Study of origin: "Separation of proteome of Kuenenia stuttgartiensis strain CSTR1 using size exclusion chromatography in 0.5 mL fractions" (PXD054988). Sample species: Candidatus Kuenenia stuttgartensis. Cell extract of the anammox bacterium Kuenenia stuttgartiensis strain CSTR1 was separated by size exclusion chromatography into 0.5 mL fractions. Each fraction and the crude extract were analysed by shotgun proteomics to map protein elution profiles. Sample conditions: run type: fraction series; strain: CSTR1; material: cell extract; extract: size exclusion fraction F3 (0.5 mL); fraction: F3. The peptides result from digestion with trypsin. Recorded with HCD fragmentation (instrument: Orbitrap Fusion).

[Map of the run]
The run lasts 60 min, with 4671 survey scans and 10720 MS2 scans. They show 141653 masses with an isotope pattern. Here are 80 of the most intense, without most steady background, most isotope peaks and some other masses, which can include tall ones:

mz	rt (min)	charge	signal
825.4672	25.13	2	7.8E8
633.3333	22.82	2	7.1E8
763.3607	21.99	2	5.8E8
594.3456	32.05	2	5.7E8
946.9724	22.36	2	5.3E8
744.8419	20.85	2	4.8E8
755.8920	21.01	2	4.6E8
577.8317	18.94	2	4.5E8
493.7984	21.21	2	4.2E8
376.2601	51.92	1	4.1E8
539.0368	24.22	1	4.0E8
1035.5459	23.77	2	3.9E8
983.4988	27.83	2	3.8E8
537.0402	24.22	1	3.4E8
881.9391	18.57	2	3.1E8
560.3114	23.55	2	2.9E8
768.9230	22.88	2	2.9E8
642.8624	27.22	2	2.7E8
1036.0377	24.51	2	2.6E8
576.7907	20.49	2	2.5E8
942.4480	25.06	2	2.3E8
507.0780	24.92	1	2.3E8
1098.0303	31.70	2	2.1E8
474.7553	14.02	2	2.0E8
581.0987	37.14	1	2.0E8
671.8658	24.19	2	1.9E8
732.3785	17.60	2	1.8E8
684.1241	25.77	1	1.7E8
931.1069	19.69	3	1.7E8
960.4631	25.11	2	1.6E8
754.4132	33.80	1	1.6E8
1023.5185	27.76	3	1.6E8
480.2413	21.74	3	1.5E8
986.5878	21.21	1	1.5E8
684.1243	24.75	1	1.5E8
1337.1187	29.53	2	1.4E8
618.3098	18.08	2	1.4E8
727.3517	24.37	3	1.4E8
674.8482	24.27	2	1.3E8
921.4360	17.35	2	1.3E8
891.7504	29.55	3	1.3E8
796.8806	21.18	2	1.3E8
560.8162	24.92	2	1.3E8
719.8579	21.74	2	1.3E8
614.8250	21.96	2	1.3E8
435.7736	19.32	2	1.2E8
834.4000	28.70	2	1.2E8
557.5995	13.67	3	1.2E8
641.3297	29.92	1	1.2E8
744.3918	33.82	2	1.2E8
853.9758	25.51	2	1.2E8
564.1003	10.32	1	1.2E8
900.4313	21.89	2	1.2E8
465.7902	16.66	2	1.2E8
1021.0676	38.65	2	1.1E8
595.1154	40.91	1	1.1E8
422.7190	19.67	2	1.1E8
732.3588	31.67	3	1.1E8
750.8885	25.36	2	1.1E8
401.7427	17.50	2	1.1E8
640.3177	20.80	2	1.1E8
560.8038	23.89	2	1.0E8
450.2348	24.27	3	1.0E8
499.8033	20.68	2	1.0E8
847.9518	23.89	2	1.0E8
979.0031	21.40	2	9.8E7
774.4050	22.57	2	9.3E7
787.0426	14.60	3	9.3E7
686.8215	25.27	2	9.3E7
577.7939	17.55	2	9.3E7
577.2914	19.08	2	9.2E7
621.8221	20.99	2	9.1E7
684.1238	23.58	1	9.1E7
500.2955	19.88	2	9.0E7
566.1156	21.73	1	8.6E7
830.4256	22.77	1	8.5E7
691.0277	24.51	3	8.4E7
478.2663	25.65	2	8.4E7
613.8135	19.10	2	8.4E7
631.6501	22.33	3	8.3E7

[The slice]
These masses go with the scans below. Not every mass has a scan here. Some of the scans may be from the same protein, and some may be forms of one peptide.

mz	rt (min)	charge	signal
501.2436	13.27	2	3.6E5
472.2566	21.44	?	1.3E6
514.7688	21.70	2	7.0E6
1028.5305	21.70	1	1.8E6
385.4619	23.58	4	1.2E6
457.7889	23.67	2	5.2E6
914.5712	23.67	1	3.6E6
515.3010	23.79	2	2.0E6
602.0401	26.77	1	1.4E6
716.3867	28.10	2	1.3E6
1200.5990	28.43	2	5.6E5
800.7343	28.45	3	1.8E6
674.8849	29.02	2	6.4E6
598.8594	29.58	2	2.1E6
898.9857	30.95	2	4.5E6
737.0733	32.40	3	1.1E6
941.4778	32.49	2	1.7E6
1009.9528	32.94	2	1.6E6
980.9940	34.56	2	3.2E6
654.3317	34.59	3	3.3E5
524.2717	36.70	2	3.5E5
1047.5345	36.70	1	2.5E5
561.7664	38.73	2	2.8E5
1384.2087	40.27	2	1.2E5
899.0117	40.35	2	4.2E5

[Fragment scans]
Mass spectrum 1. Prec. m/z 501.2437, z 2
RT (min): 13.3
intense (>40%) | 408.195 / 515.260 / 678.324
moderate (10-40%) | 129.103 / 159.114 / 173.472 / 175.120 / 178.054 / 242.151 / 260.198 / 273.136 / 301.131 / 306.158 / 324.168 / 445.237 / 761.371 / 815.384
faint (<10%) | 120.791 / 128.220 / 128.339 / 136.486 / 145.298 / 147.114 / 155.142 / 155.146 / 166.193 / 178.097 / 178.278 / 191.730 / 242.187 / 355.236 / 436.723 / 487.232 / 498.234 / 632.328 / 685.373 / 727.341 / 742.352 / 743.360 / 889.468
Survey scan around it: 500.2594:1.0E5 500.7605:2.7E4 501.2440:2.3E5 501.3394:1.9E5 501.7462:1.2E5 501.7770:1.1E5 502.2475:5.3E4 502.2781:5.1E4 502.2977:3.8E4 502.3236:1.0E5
Peptide matches:
* SVHYPQDR (prob. 98%)
From: Putative membrane protein (KsCSTR_25970, Q1Q762, Kuenenia stuttgartiensis)
Assignments: 159.114 is a2, 175.120 is y1, 273.136 is HY-CO internal, 301.131 is HY internal, 306.158 is b3-H2O, 324.168 is b3, 408.195 is y6²⁺, 487.232 is b4, 498.234 is y4-NH3, 515.260 is y4, 678.324 is y5, 815.384 is y6

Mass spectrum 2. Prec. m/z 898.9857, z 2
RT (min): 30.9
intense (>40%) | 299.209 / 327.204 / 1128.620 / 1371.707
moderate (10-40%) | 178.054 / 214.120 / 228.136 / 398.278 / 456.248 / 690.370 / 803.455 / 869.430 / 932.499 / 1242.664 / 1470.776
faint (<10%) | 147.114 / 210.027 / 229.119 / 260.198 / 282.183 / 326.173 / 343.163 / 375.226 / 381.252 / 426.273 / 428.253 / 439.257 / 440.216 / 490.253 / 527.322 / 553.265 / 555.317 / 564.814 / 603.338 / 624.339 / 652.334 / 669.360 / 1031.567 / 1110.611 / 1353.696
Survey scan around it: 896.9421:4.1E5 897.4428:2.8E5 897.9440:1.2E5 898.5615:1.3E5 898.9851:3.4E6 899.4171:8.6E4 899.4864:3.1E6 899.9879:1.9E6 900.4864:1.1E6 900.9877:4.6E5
Peptide matches:
* VGGLVENPVELSLDDIK (prob. 99%)
From: Putative membrane protein (KsCSTR_25970, Q1Q762, Kuenenia stuttgartiensis)
Assignments: 147.114 is y1, 214.120 is b3, 228.136 is GGL internal, 229.119 is VE internal, 260.198 is y2, 299.209 is a4, 326.173 is PVE internal, 327.204 is b4, 343.163 is VEN internal, 375.226 is y3, 398.278 is a5, 426.273 is b5, 439.257 is PVEL internal, 440.216 is VENP internal, 456.248 is LVEN internal, 490.253 is y4, 527.322 is a6, 555.317 is b6, 564.814 is y10²⁺, 603.338 is y5, 652.334 is b7-NH3, 669.360 is b7, 690.370 is y6, 803.455 is y7, 932.499 is y8, 1031.567 is y9, 1110.611 is y10-H2O, 1128.620 is y10, 1242.664 is y11, 1353.696 is y12-H2O, 1371.707 is y12, 1470.776 is y13

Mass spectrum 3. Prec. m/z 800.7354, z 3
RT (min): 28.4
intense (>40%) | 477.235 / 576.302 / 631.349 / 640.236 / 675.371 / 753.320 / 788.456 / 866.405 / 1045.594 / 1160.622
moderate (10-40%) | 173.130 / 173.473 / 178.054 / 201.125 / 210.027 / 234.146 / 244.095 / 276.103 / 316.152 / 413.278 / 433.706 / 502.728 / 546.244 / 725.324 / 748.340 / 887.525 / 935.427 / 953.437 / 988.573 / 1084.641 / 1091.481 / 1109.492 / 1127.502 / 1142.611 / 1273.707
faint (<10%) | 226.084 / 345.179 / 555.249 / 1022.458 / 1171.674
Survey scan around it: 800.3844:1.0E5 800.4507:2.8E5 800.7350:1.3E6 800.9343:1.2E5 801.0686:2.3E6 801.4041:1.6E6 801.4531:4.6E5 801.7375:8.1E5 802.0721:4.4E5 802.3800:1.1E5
Peptide matches:
* NSHDADILSSSLDGTVLVVNESK (prob. 99%)
From: Putative non-specific protein-tyrosine kinase (KsCSTR_35100, Q1Q6U3, Kuenenia stuttgartiensis)
Assignments: 173.130 is LS-CO internal, 201.125 is LS internal, 226.084 is NE-H2O internal, 234.146 is y2, 244.095 is NE internal, 316.152 is SLD internal, 345.179 is y3-H2O, 413.278 is TVLV internal, 433.706 is b8²⁺, 477.235 is y4, 555.249 is b11-H2O²⁺, 576.302 is y5, 640.236 is b6, 675.371 is y6, 725.324 is a7, 748.340 is b15-H2O²⁺, 753.320 is b7, 788.456 is y7, 866.405 is b8, 887.525 is y8, 935.427 is b9-H2O, 953.437 is b9, 988.573 is y9, 1022.458 is b10-H2O, 1045.594 is y10, 1109.492 is b11-H2O, 1127.502 is b11, 1142.611 is y11-H2O, 1160.622 is y11, 1273.707 is y12

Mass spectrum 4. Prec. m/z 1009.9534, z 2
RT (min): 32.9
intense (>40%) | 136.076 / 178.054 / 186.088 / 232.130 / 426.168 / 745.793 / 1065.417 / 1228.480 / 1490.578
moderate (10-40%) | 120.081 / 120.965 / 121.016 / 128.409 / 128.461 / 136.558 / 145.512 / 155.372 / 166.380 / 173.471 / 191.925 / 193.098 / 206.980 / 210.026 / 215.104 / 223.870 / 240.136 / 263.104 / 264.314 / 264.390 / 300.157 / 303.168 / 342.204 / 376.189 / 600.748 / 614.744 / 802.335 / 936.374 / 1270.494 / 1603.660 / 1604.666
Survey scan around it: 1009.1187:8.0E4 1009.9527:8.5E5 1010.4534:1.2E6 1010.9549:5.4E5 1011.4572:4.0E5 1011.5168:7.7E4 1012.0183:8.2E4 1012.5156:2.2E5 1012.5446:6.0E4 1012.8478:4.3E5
Peptide matches:
* GYGGKNEDDEYFDLIANV (prob. 90%)
From: Putative membrane protein (KsCSTR_25970, Q1Q762, Kuenenia stuttgartiensis)
Assignments: 120.081 is immonium F, 136.076 is immonium Y, 186.088 is AN internal, 193.098 is a2, 215.104 is y2-NH3, 232.130 is y2, 263.104 is FD internal, 303.168 is y3, 342.204 is DLI internal, 376.189 is FDL internal, 426.168 is YFD internal, 614.744 is b11²⁺, 745.793 is b13²⁺, 802.335 is b14²⁺, 936.374 is b9, 1065.417 is b10, 1228.480 is b11, 1490.578 is b13, 1603.660 is b14, 1604.666 is b14 iso1

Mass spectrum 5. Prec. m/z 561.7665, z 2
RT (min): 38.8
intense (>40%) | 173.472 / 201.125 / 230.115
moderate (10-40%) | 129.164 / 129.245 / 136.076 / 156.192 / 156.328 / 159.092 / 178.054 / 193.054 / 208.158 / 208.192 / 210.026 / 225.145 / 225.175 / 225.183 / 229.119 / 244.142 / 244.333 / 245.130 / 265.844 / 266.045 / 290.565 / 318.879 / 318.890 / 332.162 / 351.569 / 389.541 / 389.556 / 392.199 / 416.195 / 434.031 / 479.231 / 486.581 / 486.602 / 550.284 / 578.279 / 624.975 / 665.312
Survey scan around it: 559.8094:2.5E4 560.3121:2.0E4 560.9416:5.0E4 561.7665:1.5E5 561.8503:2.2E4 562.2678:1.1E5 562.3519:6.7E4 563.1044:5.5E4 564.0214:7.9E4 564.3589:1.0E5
Peptide matches: no reliable match

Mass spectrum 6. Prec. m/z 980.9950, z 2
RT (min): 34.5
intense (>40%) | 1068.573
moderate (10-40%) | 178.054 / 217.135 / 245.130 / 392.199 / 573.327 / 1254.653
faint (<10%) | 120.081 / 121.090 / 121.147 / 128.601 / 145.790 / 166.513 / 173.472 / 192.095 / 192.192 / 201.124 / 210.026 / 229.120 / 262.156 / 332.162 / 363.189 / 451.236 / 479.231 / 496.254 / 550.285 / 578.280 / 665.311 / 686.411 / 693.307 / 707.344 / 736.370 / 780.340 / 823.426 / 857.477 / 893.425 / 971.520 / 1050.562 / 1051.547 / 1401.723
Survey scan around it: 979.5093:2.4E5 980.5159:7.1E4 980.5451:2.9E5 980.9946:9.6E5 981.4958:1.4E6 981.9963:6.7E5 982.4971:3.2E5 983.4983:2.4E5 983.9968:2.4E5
Peptide matches:
* DISPFFWPNGNLPISEK (prob. 99%)
From: Putative membrane protein (KsCSTR_25970, Q1Q762, Kuenenia stuttgartiensis)
Assignments: 120.081 is immonium F, 201.124 is a2, 217.135 is PF-CO internal, 229.120 is b2, 245.130 is PF internal, 332.162 is SPF internal, 363.189 is y3, 392.199 is PFF internal, 479.231 is SPFF internal, 496.254 is PNGNL internal, 573.327 is y5, 578.280 is PFFW internal, 686.411 is y6, 707.344 is b6, 823.426 is y14²⁺, 857.477 is y8, 893.425 is b7, 971.520 is y9, 1050.562 is y10-H2O, 1051.547 is y10-NH3, 1068.573 is y10, 1254.653 is y11, 1401.723 is y12

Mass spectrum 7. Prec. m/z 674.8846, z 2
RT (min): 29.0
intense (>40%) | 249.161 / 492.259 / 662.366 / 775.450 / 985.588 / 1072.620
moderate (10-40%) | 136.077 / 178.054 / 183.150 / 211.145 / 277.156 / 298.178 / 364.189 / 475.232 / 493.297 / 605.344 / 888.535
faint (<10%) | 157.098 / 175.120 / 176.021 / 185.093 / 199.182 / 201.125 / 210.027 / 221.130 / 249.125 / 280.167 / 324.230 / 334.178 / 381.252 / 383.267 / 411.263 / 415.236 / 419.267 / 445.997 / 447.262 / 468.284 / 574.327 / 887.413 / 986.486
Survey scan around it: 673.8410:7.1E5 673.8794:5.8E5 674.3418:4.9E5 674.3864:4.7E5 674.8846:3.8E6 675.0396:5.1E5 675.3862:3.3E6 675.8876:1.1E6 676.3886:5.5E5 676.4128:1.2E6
Peptide matches:
* YISPIIGLPGYR (prob. 99%)
From: Putative membrane protein (KsCSTR_25970, Q1Q762, Kuenenia stuttgartiensis)
Assignments: 136.077 is immonium Y, 157.098 is SP-CO internal, 175.120 is y1, 183.150 is PI-CO internal, 185.093 is SP internal, 201.125 is IS internal, 211.145 is PI internal, 249.161 is a2, 277.156 is b2, 280.167 is ISP-H2O internal, 298.178 is ISP internal, 324.230 is PII internal, 364.189 is b3, 381.252 is PIIG internal, 411.263 is ISPI internal, 475.232 is y4-NH3, 492.259 is y4, 493.297 is y9²⁺, 574.327 is b5, 605.344 is y5, 662.366 is y6, 775.450 is y7, 888.535 is y8, 985.588 is y9, 1072.620 is y10

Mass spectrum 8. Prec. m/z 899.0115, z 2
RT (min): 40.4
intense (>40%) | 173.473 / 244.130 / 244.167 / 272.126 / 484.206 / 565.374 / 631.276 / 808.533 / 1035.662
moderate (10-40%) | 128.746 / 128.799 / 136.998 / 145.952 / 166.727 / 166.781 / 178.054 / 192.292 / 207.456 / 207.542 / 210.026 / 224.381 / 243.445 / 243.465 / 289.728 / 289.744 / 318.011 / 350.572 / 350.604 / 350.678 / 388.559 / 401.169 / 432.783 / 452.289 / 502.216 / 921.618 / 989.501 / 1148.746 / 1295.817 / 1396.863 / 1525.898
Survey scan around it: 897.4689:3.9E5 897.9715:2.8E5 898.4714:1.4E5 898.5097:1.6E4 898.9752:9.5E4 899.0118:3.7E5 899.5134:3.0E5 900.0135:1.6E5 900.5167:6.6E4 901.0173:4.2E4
Peptide matches:
* (+57.02)-DVETFLNLPLLGAIPK (prob. 65%)
* D(+57.02)VETFLNLPLLGAIPK (prob. 5%)
* other (prob. 30%)
From: Putative non-specific protein-tyrosine kinase (KsCSTR_35100, Q1Q6U3, Kuenenia stuttgartiensis), if the peptide is right
Assignments (first sequence): 244.130 is a2, 244.167 is y2, 272.126 is b2, 401.169 is b3, 452.289 is PLLGA internal, 484.206 is b4-H2O, 502.216 is b4, 565.374 is PLLGAI internal, 631.276 is b5-H2O, 808.533 is y8, 921.618 is y9, 989.501 is b8, 1035.662 is y10, 1148.746 is y11, 1295.817 is y12, 1396.863 is y13, 1525.898 is y14

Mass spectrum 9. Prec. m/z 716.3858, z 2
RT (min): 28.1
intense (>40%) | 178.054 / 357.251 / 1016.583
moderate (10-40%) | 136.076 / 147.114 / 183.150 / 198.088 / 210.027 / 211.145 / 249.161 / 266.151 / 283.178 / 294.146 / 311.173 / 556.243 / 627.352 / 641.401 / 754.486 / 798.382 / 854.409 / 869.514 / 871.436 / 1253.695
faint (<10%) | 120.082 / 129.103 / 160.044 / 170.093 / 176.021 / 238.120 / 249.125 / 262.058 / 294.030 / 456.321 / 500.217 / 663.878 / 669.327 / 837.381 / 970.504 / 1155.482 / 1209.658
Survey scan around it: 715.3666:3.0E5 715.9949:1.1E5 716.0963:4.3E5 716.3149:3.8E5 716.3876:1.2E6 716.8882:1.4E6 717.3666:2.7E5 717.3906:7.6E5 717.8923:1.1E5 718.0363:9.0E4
Peptide matches: unassigned

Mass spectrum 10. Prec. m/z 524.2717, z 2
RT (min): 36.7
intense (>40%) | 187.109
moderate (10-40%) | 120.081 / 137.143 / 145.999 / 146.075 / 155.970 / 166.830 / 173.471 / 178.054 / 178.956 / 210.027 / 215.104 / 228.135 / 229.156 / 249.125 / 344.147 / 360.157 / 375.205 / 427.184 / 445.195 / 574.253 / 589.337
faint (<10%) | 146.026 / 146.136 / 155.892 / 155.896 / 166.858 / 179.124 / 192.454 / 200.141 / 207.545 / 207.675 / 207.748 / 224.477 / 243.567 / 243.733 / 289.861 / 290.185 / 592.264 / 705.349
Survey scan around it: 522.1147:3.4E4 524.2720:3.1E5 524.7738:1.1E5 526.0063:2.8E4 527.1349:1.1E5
Peptide matches:
* DVETFLNLP (prob. 99%)
From: Putative non-specific protein-tyrosine kinase (KsCSTR_35100, Q1Q6U3, Kuenenia stuttgartiensis)
Assignments: 120.081 is immonium F, 187.109 is a2, 200.141 is LN-CO internal, 215.104 is b2, 228.135 is LN internal, 229.156 is y2, 249.125 is TF internal, 344.147 is b3, 375.205 is FLN internal, 427.184 is b4-H2O, 445.195 is b4, 574.253 is b5-H2O, 592.264 is b5, 705.349 is b6

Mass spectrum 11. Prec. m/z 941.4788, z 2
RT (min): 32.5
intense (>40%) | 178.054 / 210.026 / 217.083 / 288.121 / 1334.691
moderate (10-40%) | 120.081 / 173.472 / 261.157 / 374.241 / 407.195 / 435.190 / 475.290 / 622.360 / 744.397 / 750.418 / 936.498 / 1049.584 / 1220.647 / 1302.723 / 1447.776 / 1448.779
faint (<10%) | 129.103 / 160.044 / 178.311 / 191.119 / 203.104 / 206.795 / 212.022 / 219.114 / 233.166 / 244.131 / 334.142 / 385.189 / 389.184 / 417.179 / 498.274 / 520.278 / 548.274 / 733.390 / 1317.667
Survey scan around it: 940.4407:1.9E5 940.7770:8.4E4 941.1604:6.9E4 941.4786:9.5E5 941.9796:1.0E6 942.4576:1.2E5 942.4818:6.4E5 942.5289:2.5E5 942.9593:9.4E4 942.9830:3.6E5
Peptide matches:
* TDAFINGNLWQFTINK (prob. 99%)
From: Putative membrane protein (KsCSTR_25970, Q1Q762, Kuenenia stuttgartiensis)
Assignments: 120.081 is immonium F, 129.103 is y1-H2O, 191.119 is AF-CO internal, 217.083 is b2, 219.114 is AF internal, 244.131 is y2-NH3, 261.157 is y2, 288.121 is b3, 334.142 is DAF internal, 374.241 is y3, 407.195 is a4, 417.179 is b4-H2O, 435.190 is b4, 475.290 is y4, 520.278 is a5, 548.274 is b5, 622.360 is y5, 733.390 is y6-NH3, 750.418 is y6, 936.498 is y7, 1049.584 is y8, 1220.647 is y10, 1317.667 is y11-NH3, 1334.691 is y11, 1447.776 is y12, 1448.779 is y12 iso1

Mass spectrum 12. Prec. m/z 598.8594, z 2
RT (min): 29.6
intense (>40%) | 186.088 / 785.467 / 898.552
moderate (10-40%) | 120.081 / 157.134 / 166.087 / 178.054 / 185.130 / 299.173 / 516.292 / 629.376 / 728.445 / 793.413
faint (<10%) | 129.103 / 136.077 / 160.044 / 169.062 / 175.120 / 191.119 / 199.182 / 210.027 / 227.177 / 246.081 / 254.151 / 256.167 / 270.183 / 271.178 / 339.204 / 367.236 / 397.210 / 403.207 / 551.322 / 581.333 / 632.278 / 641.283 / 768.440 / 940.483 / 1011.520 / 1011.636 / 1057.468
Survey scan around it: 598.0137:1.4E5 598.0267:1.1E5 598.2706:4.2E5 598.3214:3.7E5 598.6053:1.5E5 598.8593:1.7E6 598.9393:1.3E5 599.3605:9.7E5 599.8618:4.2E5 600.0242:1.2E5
Peptide matches:
* ANIIGVILNNR (prob. 99%)
From: Putative non-specific protein-tyrosine kinase (KsCSTR_35100, Q1Q6U3, Kuenenia stuttgartiensis)
Assignments: 169.062 is b2-NH3, 175.120 is y1, 186.088 is b2, 199.182 is II-CO internal, 227.177 is II internal, 270.183 is IGV internal, 271.178 is a3, 299.173 is b3, 403.207 is y3, 516.292 is y4, 551.322 is b6-NH3, 629.376 is y5, 728.445 is y6, 768.440 is y7-NH3, 785.467 is y7, 898.552 is y8, 1011.636 is y9

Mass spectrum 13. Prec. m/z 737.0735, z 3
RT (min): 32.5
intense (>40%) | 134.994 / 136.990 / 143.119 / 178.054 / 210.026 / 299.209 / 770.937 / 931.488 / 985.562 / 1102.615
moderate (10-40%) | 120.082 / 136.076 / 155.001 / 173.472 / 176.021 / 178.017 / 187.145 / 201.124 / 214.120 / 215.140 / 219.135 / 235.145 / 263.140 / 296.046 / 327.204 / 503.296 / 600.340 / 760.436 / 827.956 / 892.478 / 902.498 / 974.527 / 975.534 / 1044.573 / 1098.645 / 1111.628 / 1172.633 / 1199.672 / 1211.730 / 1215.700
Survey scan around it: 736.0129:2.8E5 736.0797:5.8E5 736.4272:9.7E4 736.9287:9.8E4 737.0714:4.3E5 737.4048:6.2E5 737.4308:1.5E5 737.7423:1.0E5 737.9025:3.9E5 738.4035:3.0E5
Relative to scan 2, this peptide measures about 412.24 Da heavier. Recurring here: that scan's b3 and b4. Shifted by that mass, divided by the ion's charge: scan 2's y4 to 902.498 (y8 here), y6 to 1102.615 (y10 here), y7 to 1215.700 (y11 here), y10²⁺ to 770.937 (y14²⁺ here).
Peptide matches:
* VGGLVENPVELSLDDIKNLGK (prob. 90%)
From: Putative membrane protein (KsCSTR_25970, Q1Q762, Kuenenia stuttgartiensis)
Assignments: 214.120 is b3, 299.209 is y3-H2O, 327.204 is b4, 770.937 is y14²⁺, 827.956 is y15²⁺, 892.478 is y16²⁺, 902.498 is y8, 1102.615 is y10, 1215.700 is y11

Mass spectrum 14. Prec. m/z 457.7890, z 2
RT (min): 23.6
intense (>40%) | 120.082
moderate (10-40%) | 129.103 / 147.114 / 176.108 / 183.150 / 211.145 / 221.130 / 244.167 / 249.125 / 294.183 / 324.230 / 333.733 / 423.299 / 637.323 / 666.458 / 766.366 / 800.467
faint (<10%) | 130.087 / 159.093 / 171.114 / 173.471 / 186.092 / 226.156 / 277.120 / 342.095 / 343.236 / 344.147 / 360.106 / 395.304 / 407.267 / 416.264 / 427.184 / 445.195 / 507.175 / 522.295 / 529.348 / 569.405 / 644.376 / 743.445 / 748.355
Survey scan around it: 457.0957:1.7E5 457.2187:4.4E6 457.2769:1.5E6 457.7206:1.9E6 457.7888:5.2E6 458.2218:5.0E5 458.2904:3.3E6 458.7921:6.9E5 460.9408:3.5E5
Peptide matches:
* FTPLIVPK (prob. 85%)
* other (prob. 15%)
From: Putative membrane protein (KsCSTR_25970, Q1Q762, Kuenenia stuttgartiensis)
Assignments: 120.082 is immonium F, 129.103 is y1-H2O, 130.087 is y1-NH3, 147.114 is y1, 183.150 is PL-CO internal, 211.145 is PL internal, 221.130 is a2, 226.156 is y2-H2O, 244.167 is y2, 249.125 is b2, 324.230 is PLI internal, 333.733 is y6²⁺, 343.236 is y3, 423.299 is PLIV internal, 569.405 is y5, 666.458 is y6
Probable second peptide in the scan: IGVDILQR [z=2] - 171.114 is b2, 416.264 is y3, 529.348 is y4, 644.376 is y5, 743.445 is y6, 800.467 is y7

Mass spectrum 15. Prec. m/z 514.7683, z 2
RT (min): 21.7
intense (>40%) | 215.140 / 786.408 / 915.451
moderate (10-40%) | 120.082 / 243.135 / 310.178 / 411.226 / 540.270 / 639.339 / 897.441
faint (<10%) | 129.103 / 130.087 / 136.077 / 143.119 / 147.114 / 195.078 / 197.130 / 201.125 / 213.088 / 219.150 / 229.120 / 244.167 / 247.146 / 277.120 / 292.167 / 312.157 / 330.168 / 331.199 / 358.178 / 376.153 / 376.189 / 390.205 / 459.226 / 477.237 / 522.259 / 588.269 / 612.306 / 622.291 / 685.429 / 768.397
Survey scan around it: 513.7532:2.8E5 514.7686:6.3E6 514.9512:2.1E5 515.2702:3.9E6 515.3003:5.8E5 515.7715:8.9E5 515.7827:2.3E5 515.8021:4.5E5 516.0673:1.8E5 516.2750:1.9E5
Peptide matches:
* IEFVETYK (prob. 99%)
From: Putative membrane protein (KsCSTR_25970, Q1Q762, Kuenenia stuttgartiensis)
Assignments: 120.082 is immonium F, 129.103 is y1-H2O, 130.087 is y1-NH3, 136.077 is immonium Y, 147.114 is y1, 201.125 is VE-CO internal, 215.140 is a2, 219.150 is FV-CO internal, 229.120 is VE internal, 243.135 is b2, 247.146 is FV internal, 277.120 is EF internal, 292.167 is y2-H2O, 310.178 is y2, 312.157 is VET-H2O internal, 330.168 is VET internal, 358.178 is EFV-H2O internal, 376.189 is EFV internal, 390.205 is b3, 411.226 is y3, 477.237 is FVET internal, 522.259 is y4-H2O, 540.270 is y4, 639.339 is y5, 768.397 is y6-H2O, 786.408 is y6, 897.441 is y7-H2O, 915.451 is y7

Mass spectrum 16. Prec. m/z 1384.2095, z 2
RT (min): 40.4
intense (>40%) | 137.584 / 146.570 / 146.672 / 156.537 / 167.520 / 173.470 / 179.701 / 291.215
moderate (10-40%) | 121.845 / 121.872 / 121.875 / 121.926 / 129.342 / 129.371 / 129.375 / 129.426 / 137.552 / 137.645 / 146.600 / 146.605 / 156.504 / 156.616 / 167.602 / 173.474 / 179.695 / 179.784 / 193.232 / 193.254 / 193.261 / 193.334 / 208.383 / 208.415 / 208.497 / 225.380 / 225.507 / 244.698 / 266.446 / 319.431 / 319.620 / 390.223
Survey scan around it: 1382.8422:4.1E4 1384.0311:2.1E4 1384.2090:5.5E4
Peptide matches: no confident match

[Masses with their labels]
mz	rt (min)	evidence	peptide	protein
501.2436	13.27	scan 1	SVHYPQDR	Putative membrane protein (Q1Q762)
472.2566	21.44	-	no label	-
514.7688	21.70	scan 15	IEFVETYK	Putative membrane protein (Q1Q762)
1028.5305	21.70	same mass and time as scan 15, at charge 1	IEFVETYK	Putative membrane protein (Q1Q762)
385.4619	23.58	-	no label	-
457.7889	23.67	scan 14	FTPLIVPK	Putative membrane protein (Q1Q762)
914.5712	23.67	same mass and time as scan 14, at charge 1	FTPLIVPK	Putative membrane protein (Q1Q762)
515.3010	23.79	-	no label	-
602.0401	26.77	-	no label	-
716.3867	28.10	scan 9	no label	-
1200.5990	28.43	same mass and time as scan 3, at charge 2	NSHDADILSSSLDGTVLVVNESK	Putative non-specific protein-tyrosine kinase (Q1Q6U3)
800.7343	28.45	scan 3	NSHDADILSSSLDGTVLVVNESK	Putative non-specific protein-tyrosine kinase (Q1Q6U3)
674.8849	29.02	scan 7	YISPIIGLPGYR	Putative membrane protein (Q1Q762)
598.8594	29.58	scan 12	ANIIGVILNNR	Putative non-specific protein-tyrosine kinase (Q1Q6U3)
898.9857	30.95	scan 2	VGGLVENPVELSLDDIK	Putative membrane protein (Q1Q762)
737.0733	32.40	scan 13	VGGLVENPVELSLDDIKNLGK	Putative membrane protein (Q1Q762)
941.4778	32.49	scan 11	TDAFINGNLWQFTINK	Putative membrane protein (Q1Q762)
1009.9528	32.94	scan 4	GYGGKNEDDEYFDLIANV	Putative membrane protein (Q1Q762)
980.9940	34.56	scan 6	DISPFFWPNGNLPISEK	Putative membrane protein (Q1Q762)
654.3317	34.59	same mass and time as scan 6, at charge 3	DISPFFWPNGNLPISEK	Putative membrane protein (Q1Q762)
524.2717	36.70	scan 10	DVETFLNLP	Putative non-specific protein-tyrosine kinase (Q1Q6U3)
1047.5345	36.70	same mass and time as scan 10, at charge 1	DVETFLNLP	Putative non-specific protein-tyrosine kinase (Q1Q6U3)
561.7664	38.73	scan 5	no label	-
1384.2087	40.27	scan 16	no label	-
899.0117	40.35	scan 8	(+57.02)-DVETFLNLPLLGAIPK (uncertain)	Putative non-specific protein-tyrosine kinase (Q1Q6U3), if the peptide is right

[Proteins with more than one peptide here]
- Scans 1, 2, 4, 6, 7, 11, 13, 14 and 15: 9 peptides of Putative membrane protein (KsCSTR_25970, Q1Q762, Kuenenia stuttgartiensis). These scans cover residues 11-18, 118-125, 137-148, 343-358, 369-385, 401-421, 527-534 and 539-556 of its 556 residues.
- Scans 3, 10 and 12: 3 peptides of Putative non-specific protein-tyrosine kinase (KsCSTR_35100, Q1Q6U3, Kuenenia stuttgartiensis). These scans cover residues 321-329, 495-517 and 535-545 of its 557 residues. Scan 8 may belong here too.